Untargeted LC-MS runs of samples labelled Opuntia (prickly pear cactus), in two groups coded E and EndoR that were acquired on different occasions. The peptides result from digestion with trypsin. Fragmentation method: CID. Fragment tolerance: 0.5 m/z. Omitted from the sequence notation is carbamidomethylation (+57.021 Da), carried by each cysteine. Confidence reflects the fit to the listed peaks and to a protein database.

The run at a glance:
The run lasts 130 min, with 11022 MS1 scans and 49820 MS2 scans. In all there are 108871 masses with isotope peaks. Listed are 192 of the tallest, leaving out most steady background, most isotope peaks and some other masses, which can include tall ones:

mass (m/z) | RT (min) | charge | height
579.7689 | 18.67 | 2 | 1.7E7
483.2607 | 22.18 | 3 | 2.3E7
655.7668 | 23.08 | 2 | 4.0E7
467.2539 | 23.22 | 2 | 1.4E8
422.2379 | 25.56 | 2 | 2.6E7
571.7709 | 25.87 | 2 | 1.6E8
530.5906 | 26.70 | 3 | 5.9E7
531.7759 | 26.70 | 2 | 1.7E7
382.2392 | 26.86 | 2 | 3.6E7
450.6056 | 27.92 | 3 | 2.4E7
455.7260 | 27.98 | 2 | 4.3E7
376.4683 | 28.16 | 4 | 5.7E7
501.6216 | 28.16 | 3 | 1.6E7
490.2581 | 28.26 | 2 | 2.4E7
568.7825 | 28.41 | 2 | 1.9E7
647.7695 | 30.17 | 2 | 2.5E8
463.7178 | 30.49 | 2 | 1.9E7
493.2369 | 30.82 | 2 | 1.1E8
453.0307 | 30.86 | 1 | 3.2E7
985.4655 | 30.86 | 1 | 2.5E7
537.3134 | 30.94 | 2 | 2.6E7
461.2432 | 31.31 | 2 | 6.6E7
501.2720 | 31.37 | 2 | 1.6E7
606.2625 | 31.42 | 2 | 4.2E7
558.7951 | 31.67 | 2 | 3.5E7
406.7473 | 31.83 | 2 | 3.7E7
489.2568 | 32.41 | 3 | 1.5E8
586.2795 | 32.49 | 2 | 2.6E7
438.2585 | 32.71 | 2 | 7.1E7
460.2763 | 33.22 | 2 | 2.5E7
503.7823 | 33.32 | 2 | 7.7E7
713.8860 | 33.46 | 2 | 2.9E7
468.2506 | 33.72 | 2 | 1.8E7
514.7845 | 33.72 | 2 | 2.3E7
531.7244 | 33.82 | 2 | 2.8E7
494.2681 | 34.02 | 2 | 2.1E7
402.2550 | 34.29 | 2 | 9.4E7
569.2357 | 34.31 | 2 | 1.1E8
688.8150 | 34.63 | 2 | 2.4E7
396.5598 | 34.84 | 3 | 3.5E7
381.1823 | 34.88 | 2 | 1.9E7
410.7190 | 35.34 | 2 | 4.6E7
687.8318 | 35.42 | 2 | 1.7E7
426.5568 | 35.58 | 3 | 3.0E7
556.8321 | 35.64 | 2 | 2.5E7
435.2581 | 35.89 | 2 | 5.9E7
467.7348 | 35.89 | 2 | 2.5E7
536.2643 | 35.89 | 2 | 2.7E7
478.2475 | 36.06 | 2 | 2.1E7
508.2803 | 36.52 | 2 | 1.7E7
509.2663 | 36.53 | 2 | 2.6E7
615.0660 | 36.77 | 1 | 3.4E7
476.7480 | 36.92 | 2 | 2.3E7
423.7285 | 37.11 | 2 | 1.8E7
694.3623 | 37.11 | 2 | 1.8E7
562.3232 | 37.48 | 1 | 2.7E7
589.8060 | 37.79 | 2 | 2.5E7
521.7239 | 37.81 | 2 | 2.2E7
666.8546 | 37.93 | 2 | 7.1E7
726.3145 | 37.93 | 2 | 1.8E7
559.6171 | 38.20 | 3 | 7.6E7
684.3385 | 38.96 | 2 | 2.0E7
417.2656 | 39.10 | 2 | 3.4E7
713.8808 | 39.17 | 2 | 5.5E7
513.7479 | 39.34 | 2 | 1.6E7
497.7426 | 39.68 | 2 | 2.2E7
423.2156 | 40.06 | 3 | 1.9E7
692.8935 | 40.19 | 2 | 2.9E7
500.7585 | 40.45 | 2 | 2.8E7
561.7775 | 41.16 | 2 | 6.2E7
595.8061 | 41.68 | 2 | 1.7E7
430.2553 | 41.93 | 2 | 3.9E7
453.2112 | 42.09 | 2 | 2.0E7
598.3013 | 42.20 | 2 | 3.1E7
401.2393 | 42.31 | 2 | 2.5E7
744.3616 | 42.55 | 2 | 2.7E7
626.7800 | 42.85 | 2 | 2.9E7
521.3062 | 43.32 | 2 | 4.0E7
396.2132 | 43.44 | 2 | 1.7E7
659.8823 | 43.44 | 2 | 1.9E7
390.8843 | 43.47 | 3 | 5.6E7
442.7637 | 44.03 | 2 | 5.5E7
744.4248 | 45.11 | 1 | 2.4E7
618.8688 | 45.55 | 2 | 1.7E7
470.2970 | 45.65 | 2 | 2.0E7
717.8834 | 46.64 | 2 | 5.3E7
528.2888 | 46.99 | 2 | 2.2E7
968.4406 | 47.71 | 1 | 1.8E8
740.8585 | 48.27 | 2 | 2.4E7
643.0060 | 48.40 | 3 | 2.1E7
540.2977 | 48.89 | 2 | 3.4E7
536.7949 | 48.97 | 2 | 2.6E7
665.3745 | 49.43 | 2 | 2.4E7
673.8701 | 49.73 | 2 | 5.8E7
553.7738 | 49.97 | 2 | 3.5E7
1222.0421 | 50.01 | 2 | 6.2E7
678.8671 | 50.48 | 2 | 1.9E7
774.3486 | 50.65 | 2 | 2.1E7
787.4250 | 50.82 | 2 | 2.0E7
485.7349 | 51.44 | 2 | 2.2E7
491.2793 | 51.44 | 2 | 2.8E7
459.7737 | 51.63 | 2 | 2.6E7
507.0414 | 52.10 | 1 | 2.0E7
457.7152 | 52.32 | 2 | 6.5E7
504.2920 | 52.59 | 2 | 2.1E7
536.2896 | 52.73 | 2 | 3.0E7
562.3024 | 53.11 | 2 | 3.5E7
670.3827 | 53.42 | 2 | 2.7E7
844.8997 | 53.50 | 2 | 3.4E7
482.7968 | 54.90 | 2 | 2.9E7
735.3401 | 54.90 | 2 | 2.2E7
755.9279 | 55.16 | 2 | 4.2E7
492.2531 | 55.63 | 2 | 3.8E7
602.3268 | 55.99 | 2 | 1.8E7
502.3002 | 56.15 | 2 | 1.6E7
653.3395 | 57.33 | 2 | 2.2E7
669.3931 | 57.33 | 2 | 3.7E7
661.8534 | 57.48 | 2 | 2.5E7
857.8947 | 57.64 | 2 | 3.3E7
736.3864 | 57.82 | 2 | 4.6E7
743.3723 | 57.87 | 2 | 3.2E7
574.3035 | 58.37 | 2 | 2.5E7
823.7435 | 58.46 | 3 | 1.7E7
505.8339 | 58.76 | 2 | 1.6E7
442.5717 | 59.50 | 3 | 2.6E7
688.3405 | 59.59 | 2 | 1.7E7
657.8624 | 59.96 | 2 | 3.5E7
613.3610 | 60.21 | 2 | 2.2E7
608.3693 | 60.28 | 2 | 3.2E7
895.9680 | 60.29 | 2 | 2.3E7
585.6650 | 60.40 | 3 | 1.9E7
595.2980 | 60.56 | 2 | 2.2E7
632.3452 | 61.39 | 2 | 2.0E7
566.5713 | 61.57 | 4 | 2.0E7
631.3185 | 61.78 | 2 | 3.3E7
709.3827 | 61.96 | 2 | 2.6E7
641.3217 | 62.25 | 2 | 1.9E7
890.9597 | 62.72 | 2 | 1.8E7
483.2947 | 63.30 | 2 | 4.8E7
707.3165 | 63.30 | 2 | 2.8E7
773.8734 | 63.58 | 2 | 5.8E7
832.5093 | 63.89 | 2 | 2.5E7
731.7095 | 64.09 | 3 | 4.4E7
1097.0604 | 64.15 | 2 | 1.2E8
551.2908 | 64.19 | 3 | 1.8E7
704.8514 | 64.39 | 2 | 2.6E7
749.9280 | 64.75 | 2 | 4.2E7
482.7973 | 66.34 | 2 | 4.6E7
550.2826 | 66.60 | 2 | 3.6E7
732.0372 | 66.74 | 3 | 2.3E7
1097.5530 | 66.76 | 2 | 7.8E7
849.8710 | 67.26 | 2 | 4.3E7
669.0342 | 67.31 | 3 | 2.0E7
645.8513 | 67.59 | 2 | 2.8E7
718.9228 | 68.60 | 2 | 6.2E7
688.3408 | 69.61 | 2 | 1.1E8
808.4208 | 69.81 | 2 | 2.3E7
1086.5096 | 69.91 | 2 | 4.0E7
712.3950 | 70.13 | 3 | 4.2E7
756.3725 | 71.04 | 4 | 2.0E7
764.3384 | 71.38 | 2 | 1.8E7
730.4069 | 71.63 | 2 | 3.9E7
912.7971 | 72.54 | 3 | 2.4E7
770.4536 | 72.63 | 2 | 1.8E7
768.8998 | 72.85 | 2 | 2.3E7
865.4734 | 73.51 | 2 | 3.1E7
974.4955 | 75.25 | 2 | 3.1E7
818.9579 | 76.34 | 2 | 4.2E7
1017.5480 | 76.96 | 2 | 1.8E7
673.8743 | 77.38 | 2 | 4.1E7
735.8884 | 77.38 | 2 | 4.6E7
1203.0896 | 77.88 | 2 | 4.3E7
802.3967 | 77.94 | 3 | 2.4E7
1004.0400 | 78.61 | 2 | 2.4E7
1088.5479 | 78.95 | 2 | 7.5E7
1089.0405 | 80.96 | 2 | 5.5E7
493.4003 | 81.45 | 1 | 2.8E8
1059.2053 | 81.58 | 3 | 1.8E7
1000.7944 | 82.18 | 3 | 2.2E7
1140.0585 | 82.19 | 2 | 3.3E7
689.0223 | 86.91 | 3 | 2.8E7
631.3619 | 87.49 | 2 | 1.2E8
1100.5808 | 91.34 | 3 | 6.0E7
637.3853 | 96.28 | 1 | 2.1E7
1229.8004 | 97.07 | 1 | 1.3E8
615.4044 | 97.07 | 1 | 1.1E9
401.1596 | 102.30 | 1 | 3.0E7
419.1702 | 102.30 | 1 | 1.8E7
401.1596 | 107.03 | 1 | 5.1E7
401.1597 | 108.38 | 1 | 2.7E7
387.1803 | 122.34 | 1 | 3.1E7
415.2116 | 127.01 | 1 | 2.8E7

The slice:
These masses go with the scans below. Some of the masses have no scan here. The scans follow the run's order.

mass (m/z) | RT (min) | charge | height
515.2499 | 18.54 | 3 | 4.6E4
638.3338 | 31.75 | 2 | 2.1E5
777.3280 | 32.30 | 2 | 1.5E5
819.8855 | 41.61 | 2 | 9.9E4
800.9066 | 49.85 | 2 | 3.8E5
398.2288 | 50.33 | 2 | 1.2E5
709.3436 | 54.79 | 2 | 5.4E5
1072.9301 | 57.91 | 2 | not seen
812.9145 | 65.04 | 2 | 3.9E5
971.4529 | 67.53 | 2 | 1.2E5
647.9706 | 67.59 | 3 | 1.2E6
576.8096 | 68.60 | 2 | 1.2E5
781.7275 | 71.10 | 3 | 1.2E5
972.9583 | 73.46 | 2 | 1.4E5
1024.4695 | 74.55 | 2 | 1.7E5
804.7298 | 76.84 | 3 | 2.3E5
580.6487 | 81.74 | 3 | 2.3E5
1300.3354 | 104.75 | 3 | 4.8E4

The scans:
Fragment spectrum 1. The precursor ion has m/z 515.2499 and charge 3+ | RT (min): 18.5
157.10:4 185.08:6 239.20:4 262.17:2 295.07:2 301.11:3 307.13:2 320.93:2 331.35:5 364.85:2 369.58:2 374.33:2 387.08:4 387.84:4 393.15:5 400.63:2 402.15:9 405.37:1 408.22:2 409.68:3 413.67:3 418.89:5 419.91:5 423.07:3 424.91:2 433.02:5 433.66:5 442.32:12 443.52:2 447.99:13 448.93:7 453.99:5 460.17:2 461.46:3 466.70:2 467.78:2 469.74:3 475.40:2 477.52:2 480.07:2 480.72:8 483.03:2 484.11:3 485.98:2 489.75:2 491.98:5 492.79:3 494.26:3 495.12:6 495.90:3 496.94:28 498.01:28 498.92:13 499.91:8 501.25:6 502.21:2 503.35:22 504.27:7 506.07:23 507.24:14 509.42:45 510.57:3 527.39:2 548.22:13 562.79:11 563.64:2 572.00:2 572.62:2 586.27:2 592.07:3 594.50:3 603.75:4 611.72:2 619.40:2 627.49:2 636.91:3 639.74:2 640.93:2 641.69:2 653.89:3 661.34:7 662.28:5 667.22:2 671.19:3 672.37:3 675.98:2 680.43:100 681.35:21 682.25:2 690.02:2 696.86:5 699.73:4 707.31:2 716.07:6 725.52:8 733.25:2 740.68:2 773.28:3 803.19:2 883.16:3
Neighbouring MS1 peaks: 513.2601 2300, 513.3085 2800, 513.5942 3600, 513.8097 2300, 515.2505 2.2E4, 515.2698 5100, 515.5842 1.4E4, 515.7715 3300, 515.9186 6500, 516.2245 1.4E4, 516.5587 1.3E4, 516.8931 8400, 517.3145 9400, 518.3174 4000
Top hit: ALSESDHAANVSQSK (0.99)
Ion assignments: 680.43 y13++ | 509.42 precursor-H2O+++ | 548.22 y5+ or b11++ | 185.08 b2+ | 157.10 a2+

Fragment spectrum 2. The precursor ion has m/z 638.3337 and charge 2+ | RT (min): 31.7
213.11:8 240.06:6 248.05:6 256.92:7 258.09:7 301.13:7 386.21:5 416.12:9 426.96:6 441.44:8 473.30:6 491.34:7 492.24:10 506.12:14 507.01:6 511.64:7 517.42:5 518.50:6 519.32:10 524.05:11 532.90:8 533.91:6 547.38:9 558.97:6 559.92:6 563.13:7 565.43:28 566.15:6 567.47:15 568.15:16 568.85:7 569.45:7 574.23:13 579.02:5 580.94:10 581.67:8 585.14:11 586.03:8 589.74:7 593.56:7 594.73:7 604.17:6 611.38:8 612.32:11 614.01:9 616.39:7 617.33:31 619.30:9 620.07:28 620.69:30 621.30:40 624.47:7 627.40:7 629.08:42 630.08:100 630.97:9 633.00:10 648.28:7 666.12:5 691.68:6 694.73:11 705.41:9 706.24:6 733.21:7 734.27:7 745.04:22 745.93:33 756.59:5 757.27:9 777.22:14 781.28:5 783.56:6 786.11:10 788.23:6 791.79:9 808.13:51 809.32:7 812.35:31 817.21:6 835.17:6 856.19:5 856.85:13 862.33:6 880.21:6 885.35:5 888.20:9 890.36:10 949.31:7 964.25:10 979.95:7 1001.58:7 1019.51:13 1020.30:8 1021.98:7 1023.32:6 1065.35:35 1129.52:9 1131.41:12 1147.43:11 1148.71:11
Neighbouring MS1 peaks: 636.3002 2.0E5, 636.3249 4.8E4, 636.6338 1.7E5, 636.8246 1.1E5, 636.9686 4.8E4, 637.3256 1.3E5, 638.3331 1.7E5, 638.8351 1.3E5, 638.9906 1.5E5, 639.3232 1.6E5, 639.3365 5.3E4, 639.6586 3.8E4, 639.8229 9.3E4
Top hit: KQEIEEMLQK (0.99)
Ion assignments: 630.08 precursor-NH3++ | 629.08 precursor-H2O++ | 565.43 b9++ or y9-H2O++ | 777.22 y6+ | 1019.51 y8+ | 574.23 y9++ | 1147.43 y9+ | 890.36 y7+ | 519.32 y4+ | 757.27 b6+ | 1129.52 b9+ | 888.20 b7+ | 648.28 y5+ | 240.06 b2-NH3+ | 386.21 b3+

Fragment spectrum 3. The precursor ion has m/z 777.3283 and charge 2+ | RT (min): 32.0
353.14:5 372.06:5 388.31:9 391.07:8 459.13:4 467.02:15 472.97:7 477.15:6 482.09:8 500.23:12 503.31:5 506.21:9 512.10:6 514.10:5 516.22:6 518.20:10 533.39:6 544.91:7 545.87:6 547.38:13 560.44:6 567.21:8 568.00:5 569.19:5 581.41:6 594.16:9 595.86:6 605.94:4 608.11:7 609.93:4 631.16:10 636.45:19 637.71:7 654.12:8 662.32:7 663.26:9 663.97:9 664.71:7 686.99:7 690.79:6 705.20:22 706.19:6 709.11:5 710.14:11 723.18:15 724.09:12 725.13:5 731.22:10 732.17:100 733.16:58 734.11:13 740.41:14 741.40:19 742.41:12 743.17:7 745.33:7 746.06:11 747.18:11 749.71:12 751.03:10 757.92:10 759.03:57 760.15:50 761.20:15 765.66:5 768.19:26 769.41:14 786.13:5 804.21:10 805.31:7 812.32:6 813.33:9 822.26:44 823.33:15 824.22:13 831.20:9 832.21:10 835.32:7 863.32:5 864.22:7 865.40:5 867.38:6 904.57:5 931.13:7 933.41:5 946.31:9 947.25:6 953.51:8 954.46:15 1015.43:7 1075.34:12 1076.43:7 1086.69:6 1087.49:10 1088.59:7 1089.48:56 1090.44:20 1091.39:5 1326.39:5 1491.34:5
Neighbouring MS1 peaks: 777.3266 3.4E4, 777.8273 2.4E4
Top hit: IDSYEDVPEN[+0.9840]DEK (0.95)
Ion assignments: 732.17 y6+ | 733.16 y6+ iso1 | 822.26 b7+ | 768.19 precursor-H2O++ | 705.20 b6-H2O+ | 723.18 b6+ | 823.33 b7+ iso1 | 1075.34 y9+ | 804.21 b7-H2O+ | 663.26 y11++ | 831.20 y7+ | 946.31 y8+ | 813.33 y7-H2O+ | 506.21 y4+ | 391.07 y3+ | 608.11 b5+ | 1076.43 y9+ iso1 | 706.19 b6-H2O+ iso1 | 947.25 y8+ iso1

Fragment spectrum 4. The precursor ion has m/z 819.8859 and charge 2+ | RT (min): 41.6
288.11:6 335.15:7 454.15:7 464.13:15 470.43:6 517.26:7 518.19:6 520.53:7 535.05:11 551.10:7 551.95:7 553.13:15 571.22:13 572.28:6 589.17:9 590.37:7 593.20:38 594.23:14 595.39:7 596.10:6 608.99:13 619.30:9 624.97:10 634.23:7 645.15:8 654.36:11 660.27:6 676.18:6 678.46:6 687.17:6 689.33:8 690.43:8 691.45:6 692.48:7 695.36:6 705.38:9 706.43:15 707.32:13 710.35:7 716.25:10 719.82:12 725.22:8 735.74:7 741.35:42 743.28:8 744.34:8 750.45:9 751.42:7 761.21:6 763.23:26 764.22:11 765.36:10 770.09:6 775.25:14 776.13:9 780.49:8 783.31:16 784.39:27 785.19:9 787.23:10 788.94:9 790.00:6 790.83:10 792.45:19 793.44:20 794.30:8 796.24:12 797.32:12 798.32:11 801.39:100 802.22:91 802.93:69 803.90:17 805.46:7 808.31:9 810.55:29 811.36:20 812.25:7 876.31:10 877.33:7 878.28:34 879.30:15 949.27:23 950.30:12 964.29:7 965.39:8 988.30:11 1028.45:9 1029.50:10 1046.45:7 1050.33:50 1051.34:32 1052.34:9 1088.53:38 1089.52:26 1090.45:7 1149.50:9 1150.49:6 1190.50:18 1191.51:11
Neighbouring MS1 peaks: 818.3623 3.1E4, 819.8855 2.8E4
Top hit: SLTTSVTADGIEECR (0.99)
Ion assignments: 1050.33 y9+ | 593.20 y4+ | 878.28 y7+ | 1051.34 y9+ iso1 | 763.23 y6+ | 949.27 y8+ | 879.30 y7+ iso1 | 464.13 y3+ | 594.23 y4+ iso1 | 571.22 b6-H2O+ | 719.82 y13++ | 950.30 y8+ iso1 | 764.22 y6+ iso1 | 876.31 b9+ | 589.17 b6+ | 1149.50 y10+ | 1028.45 b11-H2O+ | 743.28 b8-H2O+ | 877.33 b9+ iso1 | 335.15 y2+ | 1046.45 b11+ | 1150.49 y10+ iso1 | 572.28 b6-H2O+ iso1 | 761.21 b8+

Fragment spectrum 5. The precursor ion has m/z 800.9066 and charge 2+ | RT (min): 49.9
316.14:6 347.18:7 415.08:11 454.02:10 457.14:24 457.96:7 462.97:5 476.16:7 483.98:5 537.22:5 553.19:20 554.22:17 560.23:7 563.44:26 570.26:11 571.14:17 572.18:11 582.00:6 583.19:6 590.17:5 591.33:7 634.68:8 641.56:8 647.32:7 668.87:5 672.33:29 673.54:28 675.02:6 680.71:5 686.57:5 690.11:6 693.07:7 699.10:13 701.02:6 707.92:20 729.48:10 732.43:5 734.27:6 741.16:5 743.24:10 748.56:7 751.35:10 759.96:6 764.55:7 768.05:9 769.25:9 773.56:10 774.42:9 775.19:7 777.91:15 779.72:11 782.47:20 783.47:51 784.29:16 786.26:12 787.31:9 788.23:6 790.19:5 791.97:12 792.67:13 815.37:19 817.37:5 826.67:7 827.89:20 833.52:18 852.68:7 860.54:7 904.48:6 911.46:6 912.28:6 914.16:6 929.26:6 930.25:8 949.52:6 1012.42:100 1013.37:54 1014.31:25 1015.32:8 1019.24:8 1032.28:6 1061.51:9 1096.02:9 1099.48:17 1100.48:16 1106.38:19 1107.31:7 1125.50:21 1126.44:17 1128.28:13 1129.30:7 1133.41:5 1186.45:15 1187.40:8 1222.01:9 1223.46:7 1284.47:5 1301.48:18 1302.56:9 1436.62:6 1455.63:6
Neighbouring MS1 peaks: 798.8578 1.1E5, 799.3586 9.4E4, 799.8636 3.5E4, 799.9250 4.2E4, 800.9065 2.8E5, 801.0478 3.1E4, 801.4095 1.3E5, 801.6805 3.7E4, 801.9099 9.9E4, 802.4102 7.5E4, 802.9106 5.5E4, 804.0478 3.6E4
Top hit: VSIDSSPENPIDSIK (0.99)
Ion assignments: 1012.42 y9+ | 1013.37 y9+ iso1 | 672.33 y6+ | 707.92 y13++ | 815.37 b8+ | 1301.48 y12+ | 571.14 b6-H2O+ | 1099.48 y10+ | 1186.45 y11+ | 786.26 y7+ | 791.97 precursor-H2O++ | 415.08 b4+ | 751.35 y14++ | 1302.56 y12+ iso1 | 1187.40 y11+ iso1 | 347.18 y3+ | 911.46 b9-H2O+ | 929.26 b9+ | 1436.62 b14-H2O+ | 1284.47 y12-NH3+

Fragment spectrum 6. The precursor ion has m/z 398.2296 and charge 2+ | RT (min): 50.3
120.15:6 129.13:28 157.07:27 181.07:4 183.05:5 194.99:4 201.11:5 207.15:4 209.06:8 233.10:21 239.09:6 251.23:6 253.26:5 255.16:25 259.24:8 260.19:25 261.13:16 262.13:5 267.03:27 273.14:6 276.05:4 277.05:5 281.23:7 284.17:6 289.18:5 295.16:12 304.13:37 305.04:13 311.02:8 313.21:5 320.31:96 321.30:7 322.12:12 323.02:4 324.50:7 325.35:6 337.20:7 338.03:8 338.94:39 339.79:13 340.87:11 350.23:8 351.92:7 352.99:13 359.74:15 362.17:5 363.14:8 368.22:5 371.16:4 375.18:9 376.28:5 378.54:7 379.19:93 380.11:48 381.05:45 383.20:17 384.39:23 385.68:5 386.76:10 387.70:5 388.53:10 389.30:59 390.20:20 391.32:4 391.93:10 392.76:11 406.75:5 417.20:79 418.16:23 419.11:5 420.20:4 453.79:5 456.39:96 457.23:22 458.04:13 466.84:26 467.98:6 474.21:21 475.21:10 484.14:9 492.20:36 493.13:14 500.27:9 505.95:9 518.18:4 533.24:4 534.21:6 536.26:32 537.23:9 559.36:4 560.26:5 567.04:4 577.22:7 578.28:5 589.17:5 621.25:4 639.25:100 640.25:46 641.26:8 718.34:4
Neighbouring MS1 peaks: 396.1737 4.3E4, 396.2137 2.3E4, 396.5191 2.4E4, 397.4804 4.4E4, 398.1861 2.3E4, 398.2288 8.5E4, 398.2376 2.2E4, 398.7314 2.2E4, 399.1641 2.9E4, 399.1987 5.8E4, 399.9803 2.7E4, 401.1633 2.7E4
Top hit: GVFLGFR (0.70); else none of these (0.30)
Ion assignments: 639.25 y5+ | 320.31 y5++ | 379.19 y3+ | 417.20 b4+ | 389.30 precursor-H2O++ | 640.25 y5+ iso1 | 304.13 b3+ | 492.20 y4+ | 129.13 a2+ | 157.07 b2+ | 418.16 b4+ iso1 | 474.21 b5+ | 493.13 y4+ iso1 | 322.12 y2+ | 362.17 y3-NH3+ | 276.05 a3+ | 621.25 b6+

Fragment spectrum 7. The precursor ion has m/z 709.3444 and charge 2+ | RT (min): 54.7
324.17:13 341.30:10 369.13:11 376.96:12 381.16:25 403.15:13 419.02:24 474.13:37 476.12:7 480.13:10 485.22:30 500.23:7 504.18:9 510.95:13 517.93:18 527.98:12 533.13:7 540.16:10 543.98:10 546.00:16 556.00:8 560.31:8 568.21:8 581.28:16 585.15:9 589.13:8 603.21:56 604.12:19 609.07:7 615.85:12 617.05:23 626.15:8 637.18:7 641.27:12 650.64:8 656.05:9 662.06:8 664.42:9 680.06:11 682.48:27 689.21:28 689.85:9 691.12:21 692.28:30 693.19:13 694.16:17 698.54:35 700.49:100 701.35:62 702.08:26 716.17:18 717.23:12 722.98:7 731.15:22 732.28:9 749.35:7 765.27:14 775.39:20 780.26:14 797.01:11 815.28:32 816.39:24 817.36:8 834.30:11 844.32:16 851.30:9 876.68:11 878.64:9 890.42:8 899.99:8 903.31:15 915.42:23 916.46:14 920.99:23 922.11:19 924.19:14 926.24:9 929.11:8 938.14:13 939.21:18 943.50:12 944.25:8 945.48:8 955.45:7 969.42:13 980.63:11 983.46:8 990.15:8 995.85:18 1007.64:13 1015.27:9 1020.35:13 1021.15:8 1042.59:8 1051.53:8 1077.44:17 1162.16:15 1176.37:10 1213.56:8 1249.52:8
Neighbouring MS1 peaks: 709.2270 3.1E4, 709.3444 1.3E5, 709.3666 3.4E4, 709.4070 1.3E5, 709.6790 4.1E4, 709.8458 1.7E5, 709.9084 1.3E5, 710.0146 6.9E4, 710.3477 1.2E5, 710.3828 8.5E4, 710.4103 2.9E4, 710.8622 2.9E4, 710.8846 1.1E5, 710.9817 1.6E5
Top hit: TDEEQVIEALDR (0.99)
Ion assignments: 700.49 precursor-H2O++ | 603.21 y5+ | 474.13 y4+ | 815.28 y7+ or b7+ | 702.08 b6+ | 604.12 y5+ iso1 | 716.17 y6+ | 403.15 y3+ | 943.50 y8+ | 585.15 b5-H2O+ or y5-H2O+ | 1015.27 b9+

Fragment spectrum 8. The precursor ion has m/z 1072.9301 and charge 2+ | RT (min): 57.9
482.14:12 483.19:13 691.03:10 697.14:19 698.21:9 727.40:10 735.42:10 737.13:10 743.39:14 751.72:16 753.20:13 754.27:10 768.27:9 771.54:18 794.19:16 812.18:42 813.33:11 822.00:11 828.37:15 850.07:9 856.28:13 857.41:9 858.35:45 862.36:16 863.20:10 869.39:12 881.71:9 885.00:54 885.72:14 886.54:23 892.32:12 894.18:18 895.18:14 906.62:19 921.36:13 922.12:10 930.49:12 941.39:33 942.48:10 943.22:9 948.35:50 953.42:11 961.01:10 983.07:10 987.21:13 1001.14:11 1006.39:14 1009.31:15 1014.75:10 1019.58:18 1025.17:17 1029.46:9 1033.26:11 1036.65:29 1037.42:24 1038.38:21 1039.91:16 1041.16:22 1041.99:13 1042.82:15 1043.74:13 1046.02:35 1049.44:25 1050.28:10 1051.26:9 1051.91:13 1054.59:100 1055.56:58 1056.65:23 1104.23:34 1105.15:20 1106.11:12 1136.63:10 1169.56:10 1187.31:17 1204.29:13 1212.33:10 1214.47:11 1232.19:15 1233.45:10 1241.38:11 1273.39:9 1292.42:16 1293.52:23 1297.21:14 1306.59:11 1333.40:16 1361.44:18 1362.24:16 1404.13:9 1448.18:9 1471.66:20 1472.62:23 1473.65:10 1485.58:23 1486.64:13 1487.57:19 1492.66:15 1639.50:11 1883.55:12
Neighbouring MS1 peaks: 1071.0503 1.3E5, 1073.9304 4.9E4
Top hit: FNDEFMEQYEDSQGYSR (0.99)
Ion assignments: 885.00 y14++ | 812.18 y7+ | 1104.23 y9+ | 941.39 y8+ | 1041.16 b8+ | 1105.15 y9+ iso1 | 697.14 y6+ | 1361.44 y11+ | 1187.31 b9-NH3+ | 1362.24 y11+ iso1 | 794.19 y7-H2O+ | 1333.40 b10+ | 1232.19 y10+ | 1041.99 b8+ iso1 | 1204.29 b9+ | 1883.55 y15+ or b15+ | 482.14 y4+ | 1639.50 y13+ | 813.33 y7+ iso1 | 942.48 y8+ iso1 | 698.21 y6+ iso1

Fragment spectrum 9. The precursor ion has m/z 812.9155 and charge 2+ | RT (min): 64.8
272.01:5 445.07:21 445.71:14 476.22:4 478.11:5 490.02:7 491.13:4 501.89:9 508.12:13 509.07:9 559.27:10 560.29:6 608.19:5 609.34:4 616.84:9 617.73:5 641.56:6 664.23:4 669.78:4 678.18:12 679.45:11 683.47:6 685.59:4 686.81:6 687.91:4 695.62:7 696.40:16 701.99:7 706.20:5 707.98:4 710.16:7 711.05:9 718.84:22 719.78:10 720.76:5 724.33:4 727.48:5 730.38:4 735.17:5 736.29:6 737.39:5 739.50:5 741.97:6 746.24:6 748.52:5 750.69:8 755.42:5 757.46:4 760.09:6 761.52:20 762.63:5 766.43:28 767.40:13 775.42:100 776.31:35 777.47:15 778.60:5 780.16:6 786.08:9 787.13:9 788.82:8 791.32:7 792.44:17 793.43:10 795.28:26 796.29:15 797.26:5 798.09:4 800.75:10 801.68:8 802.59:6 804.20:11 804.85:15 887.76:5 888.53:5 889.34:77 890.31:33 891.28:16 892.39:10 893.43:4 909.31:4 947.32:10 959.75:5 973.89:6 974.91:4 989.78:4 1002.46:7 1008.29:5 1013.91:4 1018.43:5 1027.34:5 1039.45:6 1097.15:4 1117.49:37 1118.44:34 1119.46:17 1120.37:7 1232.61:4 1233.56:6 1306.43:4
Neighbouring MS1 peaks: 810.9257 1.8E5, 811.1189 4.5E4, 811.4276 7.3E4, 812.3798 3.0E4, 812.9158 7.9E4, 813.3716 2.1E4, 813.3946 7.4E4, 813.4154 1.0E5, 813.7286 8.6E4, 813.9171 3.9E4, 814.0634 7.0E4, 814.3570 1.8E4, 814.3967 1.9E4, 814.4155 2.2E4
Top hit: AYGTDPQTLAEFALK (0.90)
Ion assignments: 1117.49 y10+ | 508.12 b5+ | 678.18 y6+ | 947.32 b9+ | 559.27 y10++ | 501.89 y9-H2O++ | 616.84 y11++ | 490.02 b5-H2O+ | 791.32 y7+ | 1002.46 y9-H2O+ | 478.11 y4+ | 1018.43 b10+ | 1232.61 y11+

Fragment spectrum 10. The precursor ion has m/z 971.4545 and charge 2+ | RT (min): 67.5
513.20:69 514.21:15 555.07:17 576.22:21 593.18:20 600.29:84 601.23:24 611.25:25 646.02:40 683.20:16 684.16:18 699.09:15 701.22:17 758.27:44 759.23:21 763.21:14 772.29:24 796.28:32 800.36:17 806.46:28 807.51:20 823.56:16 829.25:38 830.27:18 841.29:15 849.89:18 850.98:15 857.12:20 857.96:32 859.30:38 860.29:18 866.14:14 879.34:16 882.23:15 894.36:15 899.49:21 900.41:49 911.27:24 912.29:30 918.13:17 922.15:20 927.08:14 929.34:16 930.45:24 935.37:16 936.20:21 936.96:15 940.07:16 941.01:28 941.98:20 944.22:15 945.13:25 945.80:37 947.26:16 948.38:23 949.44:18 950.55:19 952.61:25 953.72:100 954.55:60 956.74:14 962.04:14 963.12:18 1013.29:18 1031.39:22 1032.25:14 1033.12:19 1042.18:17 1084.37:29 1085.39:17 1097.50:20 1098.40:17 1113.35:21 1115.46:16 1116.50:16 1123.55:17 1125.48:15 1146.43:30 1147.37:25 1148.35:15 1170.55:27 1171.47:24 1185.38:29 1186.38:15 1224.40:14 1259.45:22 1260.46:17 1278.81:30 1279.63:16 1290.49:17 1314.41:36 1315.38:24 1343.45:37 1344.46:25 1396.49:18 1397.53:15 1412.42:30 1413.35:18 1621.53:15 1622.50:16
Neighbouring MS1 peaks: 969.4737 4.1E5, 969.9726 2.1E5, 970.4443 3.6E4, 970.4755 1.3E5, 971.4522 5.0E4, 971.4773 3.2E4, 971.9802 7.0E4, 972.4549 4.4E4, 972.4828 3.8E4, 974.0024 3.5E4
Top hit: VEWMHIDMAGPVWNEK (0.99)
Ion assignments: 900.41 y8+ | 829.25 y7+ | 796.28 b6+ | 1146.43 y10+ | 1147.37 y10+ iso1 | 911.27 b7+ | 772.29 y6+ | 1259.45 y11+ | 1031.39 y9+ | 576.22 y4+ | 1113.35 b9+ | 1396.49 y12+ | 830.27 y7+ iso1 | 1260.46 y11+ iso1 | 683.20 b5+ | 1397.53 y12+ iso1 | 1032.25 y9+ iso1

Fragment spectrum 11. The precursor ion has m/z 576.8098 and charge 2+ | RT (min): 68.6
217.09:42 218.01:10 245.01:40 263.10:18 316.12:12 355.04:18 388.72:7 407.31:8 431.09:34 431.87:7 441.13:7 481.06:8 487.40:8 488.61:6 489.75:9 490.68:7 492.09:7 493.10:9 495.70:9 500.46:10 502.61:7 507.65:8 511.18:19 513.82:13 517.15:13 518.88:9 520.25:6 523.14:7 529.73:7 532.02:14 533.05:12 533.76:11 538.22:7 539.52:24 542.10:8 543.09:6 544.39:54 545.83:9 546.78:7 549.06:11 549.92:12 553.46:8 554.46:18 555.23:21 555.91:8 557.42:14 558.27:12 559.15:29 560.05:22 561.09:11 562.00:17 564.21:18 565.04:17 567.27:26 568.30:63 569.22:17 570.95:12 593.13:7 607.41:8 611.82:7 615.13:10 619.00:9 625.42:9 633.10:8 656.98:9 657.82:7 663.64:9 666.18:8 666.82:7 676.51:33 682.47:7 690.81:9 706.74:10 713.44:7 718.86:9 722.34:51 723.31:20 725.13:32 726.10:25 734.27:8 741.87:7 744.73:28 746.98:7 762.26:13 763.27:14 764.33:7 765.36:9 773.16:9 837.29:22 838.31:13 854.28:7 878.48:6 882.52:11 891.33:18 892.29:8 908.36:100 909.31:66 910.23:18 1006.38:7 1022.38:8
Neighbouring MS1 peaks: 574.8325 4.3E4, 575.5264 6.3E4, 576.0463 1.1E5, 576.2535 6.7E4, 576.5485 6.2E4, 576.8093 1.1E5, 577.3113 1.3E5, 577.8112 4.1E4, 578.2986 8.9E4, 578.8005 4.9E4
Top hit: MLADPAFLFK (0.99)
Ion assignments: 908.36 y8+ | 909.31 y8+ iso1 | 722.34 y6+ | 217.09 a2+ | 245.01 b2+ | 431.09 b4+ | 837.29 y7+ | 723.31 y6+ iso1 | 891.33 y8-NH3+ | 838.31 y7+ iso1 | 316.12 b3+ | 625.42 y5+ | 407.31 y3+ | 892.29 y8-NH3+ iso1 | 1006.38 b9+

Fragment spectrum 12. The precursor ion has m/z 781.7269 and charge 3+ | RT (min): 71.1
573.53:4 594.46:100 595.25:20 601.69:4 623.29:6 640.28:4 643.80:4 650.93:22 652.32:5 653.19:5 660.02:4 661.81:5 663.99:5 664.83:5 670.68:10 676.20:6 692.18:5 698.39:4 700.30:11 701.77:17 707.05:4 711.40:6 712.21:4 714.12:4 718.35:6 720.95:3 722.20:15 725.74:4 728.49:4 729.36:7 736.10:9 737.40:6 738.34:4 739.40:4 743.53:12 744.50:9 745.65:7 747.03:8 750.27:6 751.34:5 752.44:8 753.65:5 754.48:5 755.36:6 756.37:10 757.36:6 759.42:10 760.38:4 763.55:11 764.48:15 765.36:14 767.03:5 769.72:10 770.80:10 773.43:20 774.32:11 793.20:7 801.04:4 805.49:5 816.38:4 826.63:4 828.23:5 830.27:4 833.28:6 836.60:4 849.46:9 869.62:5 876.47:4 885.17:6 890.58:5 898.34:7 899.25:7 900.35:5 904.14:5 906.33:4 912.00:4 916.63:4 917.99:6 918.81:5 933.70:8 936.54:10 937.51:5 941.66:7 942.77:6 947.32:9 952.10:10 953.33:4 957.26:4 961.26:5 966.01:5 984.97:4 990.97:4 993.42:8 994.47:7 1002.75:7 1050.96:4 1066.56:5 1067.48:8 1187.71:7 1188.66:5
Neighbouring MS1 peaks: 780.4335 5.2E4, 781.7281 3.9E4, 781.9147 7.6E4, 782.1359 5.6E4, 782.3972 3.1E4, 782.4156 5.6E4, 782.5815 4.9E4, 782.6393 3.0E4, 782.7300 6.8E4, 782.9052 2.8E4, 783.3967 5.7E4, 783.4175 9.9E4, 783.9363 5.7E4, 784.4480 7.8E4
Top hit: unknown

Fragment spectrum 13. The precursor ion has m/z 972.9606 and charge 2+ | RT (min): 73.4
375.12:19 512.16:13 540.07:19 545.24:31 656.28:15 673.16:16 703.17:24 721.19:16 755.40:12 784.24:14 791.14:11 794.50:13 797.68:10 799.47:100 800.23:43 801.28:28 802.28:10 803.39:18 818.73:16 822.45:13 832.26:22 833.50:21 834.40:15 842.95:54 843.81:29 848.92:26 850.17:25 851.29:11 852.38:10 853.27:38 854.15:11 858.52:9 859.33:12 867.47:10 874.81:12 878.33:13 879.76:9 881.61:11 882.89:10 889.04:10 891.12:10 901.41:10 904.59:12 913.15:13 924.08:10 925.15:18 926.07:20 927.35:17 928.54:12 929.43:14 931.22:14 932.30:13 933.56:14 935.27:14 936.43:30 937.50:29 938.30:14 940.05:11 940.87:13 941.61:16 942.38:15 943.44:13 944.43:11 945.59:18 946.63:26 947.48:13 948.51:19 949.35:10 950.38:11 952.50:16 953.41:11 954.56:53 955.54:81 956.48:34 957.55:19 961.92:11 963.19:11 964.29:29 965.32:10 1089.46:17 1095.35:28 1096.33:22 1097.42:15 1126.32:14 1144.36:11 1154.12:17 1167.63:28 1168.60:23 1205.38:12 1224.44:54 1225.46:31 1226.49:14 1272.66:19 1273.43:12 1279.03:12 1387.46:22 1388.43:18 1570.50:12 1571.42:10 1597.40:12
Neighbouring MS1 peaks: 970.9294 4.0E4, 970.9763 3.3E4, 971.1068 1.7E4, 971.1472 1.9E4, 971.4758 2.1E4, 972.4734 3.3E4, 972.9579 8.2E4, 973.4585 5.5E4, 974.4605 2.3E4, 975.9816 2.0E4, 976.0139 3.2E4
Top hit: EMSPLYEMYQQGIDLK (0.98)
Ion assignments: 799.47 y13++ | 842.95 y14++ | 1224.44 y10+ | 545.24 y5+ | 1225.46 y10+ iso1 | 964.29 y8+ | 801.28 y7+ | 1095.35 y9+ | 850.17 b7+ | 703.17 b6-H2O+ | 1096.33 y9+ iso1 | 1387.46 y11+ | 832.26 b7-H2O+ | 375.12 y3+ | 540.07 b5-H2O+ | 1388.43 y11+ iso1 | 721.19 b6+ | 673.16 y6+ | 784.24 y7-NH3+ | 1126.32 b9-H2O+ | 1570.50 b13+ | 1144.36 b9+ | 963.19 b8-H2O+ | 851.29 b7+ iso1 | 802.28 y7+ iso1 | 965.32 y8+ iso1 | 1571.42 b13+ iso1

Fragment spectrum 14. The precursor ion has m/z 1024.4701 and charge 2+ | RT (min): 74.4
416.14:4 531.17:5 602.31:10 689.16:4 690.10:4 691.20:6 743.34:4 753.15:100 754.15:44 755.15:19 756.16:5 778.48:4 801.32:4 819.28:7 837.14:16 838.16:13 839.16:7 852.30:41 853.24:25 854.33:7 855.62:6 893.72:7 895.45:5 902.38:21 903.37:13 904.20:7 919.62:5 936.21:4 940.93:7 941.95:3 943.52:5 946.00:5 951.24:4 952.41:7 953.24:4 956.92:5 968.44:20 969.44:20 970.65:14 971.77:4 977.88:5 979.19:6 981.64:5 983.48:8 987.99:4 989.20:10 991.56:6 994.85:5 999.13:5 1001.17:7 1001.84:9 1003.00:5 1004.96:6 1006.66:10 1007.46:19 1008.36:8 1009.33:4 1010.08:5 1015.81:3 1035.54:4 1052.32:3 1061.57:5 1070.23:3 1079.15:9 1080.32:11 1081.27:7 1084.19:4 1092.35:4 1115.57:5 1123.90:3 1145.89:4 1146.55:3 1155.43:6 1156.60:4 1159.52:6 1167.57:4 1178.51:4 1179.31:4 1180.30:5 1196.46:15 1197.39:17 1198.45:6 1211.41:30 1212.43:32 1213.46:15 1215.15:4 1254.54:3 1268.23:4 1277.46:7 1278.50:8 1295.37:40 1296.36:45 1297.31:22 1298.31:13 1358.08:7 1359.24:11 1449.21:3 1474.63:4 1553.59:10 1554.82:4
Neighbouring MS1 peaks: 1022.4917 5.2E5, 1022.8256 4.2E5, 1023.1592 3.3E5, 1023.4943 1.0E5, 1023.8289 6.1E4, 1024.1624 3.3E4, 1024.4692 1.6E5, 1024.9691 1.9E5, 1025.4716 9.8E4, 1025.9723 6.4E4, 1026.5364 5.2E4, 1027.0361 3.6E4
Top hit: IMWGSDFPYVVPECGYK (0.90)
Ion assignments: 753.15 y6+ | 754.15 y6+ iso1 | 852.30 y7+ | 1295.37 b11+ | 1211.41 y10+ | 853.24 y7+ iso1 | 902.38 y15++ | 837.14 b7+ | 1196.46 b10+ | 1079.15 b9-H2O+ | 819.28 b7-H2O+ | 1277.46 b11-H2O+ | 951.24 y8+ | 690.10 b6+ | 1178.51 b10-H2O+

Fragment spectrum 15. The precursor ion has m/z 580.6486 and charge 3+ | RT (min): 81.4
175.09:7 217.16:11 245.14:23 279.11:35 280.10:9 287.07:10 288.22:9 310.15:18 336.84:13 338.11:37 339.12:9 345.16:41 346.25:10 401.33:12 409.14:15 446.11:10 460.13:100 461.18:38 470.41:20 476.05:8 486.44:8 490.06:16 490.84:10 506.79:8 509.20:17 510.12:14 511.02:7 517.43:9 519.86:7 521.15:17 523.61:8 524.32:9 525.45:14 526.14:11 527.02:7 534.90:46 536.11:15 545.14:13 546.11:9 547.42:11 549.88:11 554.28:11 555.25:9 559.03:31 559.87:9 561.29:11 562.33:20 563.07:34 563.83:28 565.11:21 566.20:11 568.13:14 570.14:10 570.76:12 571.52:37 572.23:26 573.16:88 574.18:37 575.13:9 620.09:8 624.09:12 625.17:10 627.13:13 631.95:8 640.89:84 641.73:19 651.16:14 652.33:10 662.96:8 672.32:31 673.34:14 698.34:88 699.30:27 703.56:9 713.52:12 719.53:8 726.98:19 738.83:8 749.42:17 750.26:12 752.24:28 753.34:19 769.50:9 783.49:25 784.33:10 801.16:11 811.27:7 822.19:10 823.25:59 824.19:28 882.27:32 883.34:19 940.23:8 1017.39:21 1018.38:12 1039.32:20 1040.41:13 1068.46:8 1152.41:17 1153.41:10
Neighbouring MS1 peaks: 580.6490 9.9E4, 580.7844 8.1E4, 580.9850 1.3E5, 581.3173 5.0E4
Top hit: KLPDGLWEEVLDGLR (0.99)
Ion assignments: 460.13 y4+ | 698.34 b12++ | 573.16 y5+ | 640.89 b11++ | 534.90 b9++ | 345.16 y3+ | 461.18 y4+ iso1 | 574.18 y5+ iso1 | 672.32 y6+ | 559.03 y9++ | 783.49 b14++ | 470.41 b8++ | 726.98 b13++ | 673.34 y6+ iso1 | 401.33 y7++ | 1068.46 b9+ | 175.09 y1+

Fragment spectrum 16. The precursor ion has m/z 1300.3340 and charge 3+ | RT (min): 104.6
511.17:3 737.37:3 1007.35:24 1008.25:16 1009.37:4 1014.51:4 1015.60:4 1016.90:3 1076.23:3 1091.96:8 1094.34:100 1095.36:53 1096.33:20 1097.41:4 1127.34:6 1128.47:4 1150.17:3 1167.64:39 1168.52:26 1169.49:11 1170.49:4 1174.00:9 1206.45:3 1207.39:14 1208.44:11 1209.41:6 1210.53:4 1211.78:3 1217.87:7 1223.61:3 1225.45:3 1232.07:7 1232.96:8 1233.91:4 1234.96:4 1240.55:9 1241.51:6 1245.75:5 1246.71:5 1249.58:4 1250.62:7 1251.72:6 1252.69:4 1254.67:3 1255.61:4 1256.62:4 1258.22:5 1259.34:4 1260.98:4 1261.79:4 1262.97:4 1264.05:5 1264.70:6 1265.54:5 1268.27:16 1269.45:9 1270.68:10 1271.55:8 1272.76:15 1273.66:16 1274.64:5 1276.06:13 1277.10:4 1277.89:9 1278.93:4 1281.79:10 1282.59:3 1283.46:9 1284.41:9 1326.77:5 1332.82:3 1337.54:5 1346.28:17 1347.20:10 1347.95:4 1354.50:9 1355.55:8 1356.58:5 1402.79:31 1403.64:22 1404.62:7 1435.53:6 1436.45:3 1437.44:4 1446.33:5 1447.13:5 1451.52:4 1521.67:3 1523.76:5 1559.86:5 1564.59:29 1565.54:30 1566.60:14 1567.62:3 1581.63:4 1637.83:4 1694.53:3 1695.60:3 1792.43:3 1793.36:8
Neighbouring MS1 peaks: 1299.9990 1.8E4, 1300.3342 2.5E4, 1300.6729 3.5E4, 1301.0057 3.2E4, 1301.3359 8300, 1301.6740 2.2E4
Top hit: SAGVPVILDAGGMDAPLPPELLSYVDILSPNESELYR selected as M+1 (0.90)
Ion assignments: 1094.34 y9+ | 1095.36 y9+ iso1 | 1167.64 y20++ | 1402.79 b28++ | 1565.54 b17+ iso1 | 1564.59 b17+ | 1007.35 y8+ | 1346.28 b27++ | 1008.25 y8+ iso1 | 1272.76 y22++ | 1207.39 y10+ | 1208.44 y10+ iso1 | 1354.50 b15+ | 1174.00 b24-H2O++ or b24-NH3++ | 1284.41 b14+ iso1 | 1283.46 b14+ | 1355.55 b15+ iso1 | 1232.07 b25++ | 1435.53 y12+ | 1523.76 y28++ | 1451.52 b16+ | 1637.83 y30++ | 1436.45 y12+ iso1 | 737.37 b8+ | 511.17 b6+ | 1792.43 y33++

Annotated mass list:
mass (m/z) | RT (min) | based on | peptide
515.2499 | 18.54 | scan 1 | ALSESDHAANVSQSK
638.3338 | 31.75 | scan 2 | KQEIEEMLQK
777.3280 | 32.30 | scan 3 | IDSYEDVPEN[+0.9840]DEK
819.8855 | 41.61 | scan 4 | SLTTSVTADGIEECR
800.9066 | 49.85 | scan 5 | VSIDSSPENPIDSIK
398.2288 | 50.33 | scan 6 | GVFLGFR (uncertain)
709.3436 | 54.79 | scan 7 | TDEEQVIEALDR
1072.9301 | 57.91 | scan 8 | FNDEFMEQYEDSQGYSR
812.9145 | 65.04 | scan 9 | AYGTDPQTLAEFALK
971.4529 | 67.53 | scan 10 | VEWMHIDMAGPVWNEK
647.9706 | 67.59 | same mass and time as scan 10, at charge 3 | VEWMHIDMAGPVWNEK
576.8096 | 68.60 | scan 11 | MLADPAFLFK
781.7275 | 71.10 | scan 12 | unknown
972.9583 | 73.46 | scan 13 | EMSPLYEMYQQGIDLK
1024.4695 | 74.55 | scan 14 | IMWGSDFPYVVPECGYK
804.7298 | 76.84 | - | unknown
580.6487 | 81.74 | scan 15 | KLPDGLWEEVLDGLR
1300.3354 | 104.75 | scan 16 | SAGVPVILDAGGMDAPLPPELLSYVDILSPNESELYR selected as M+1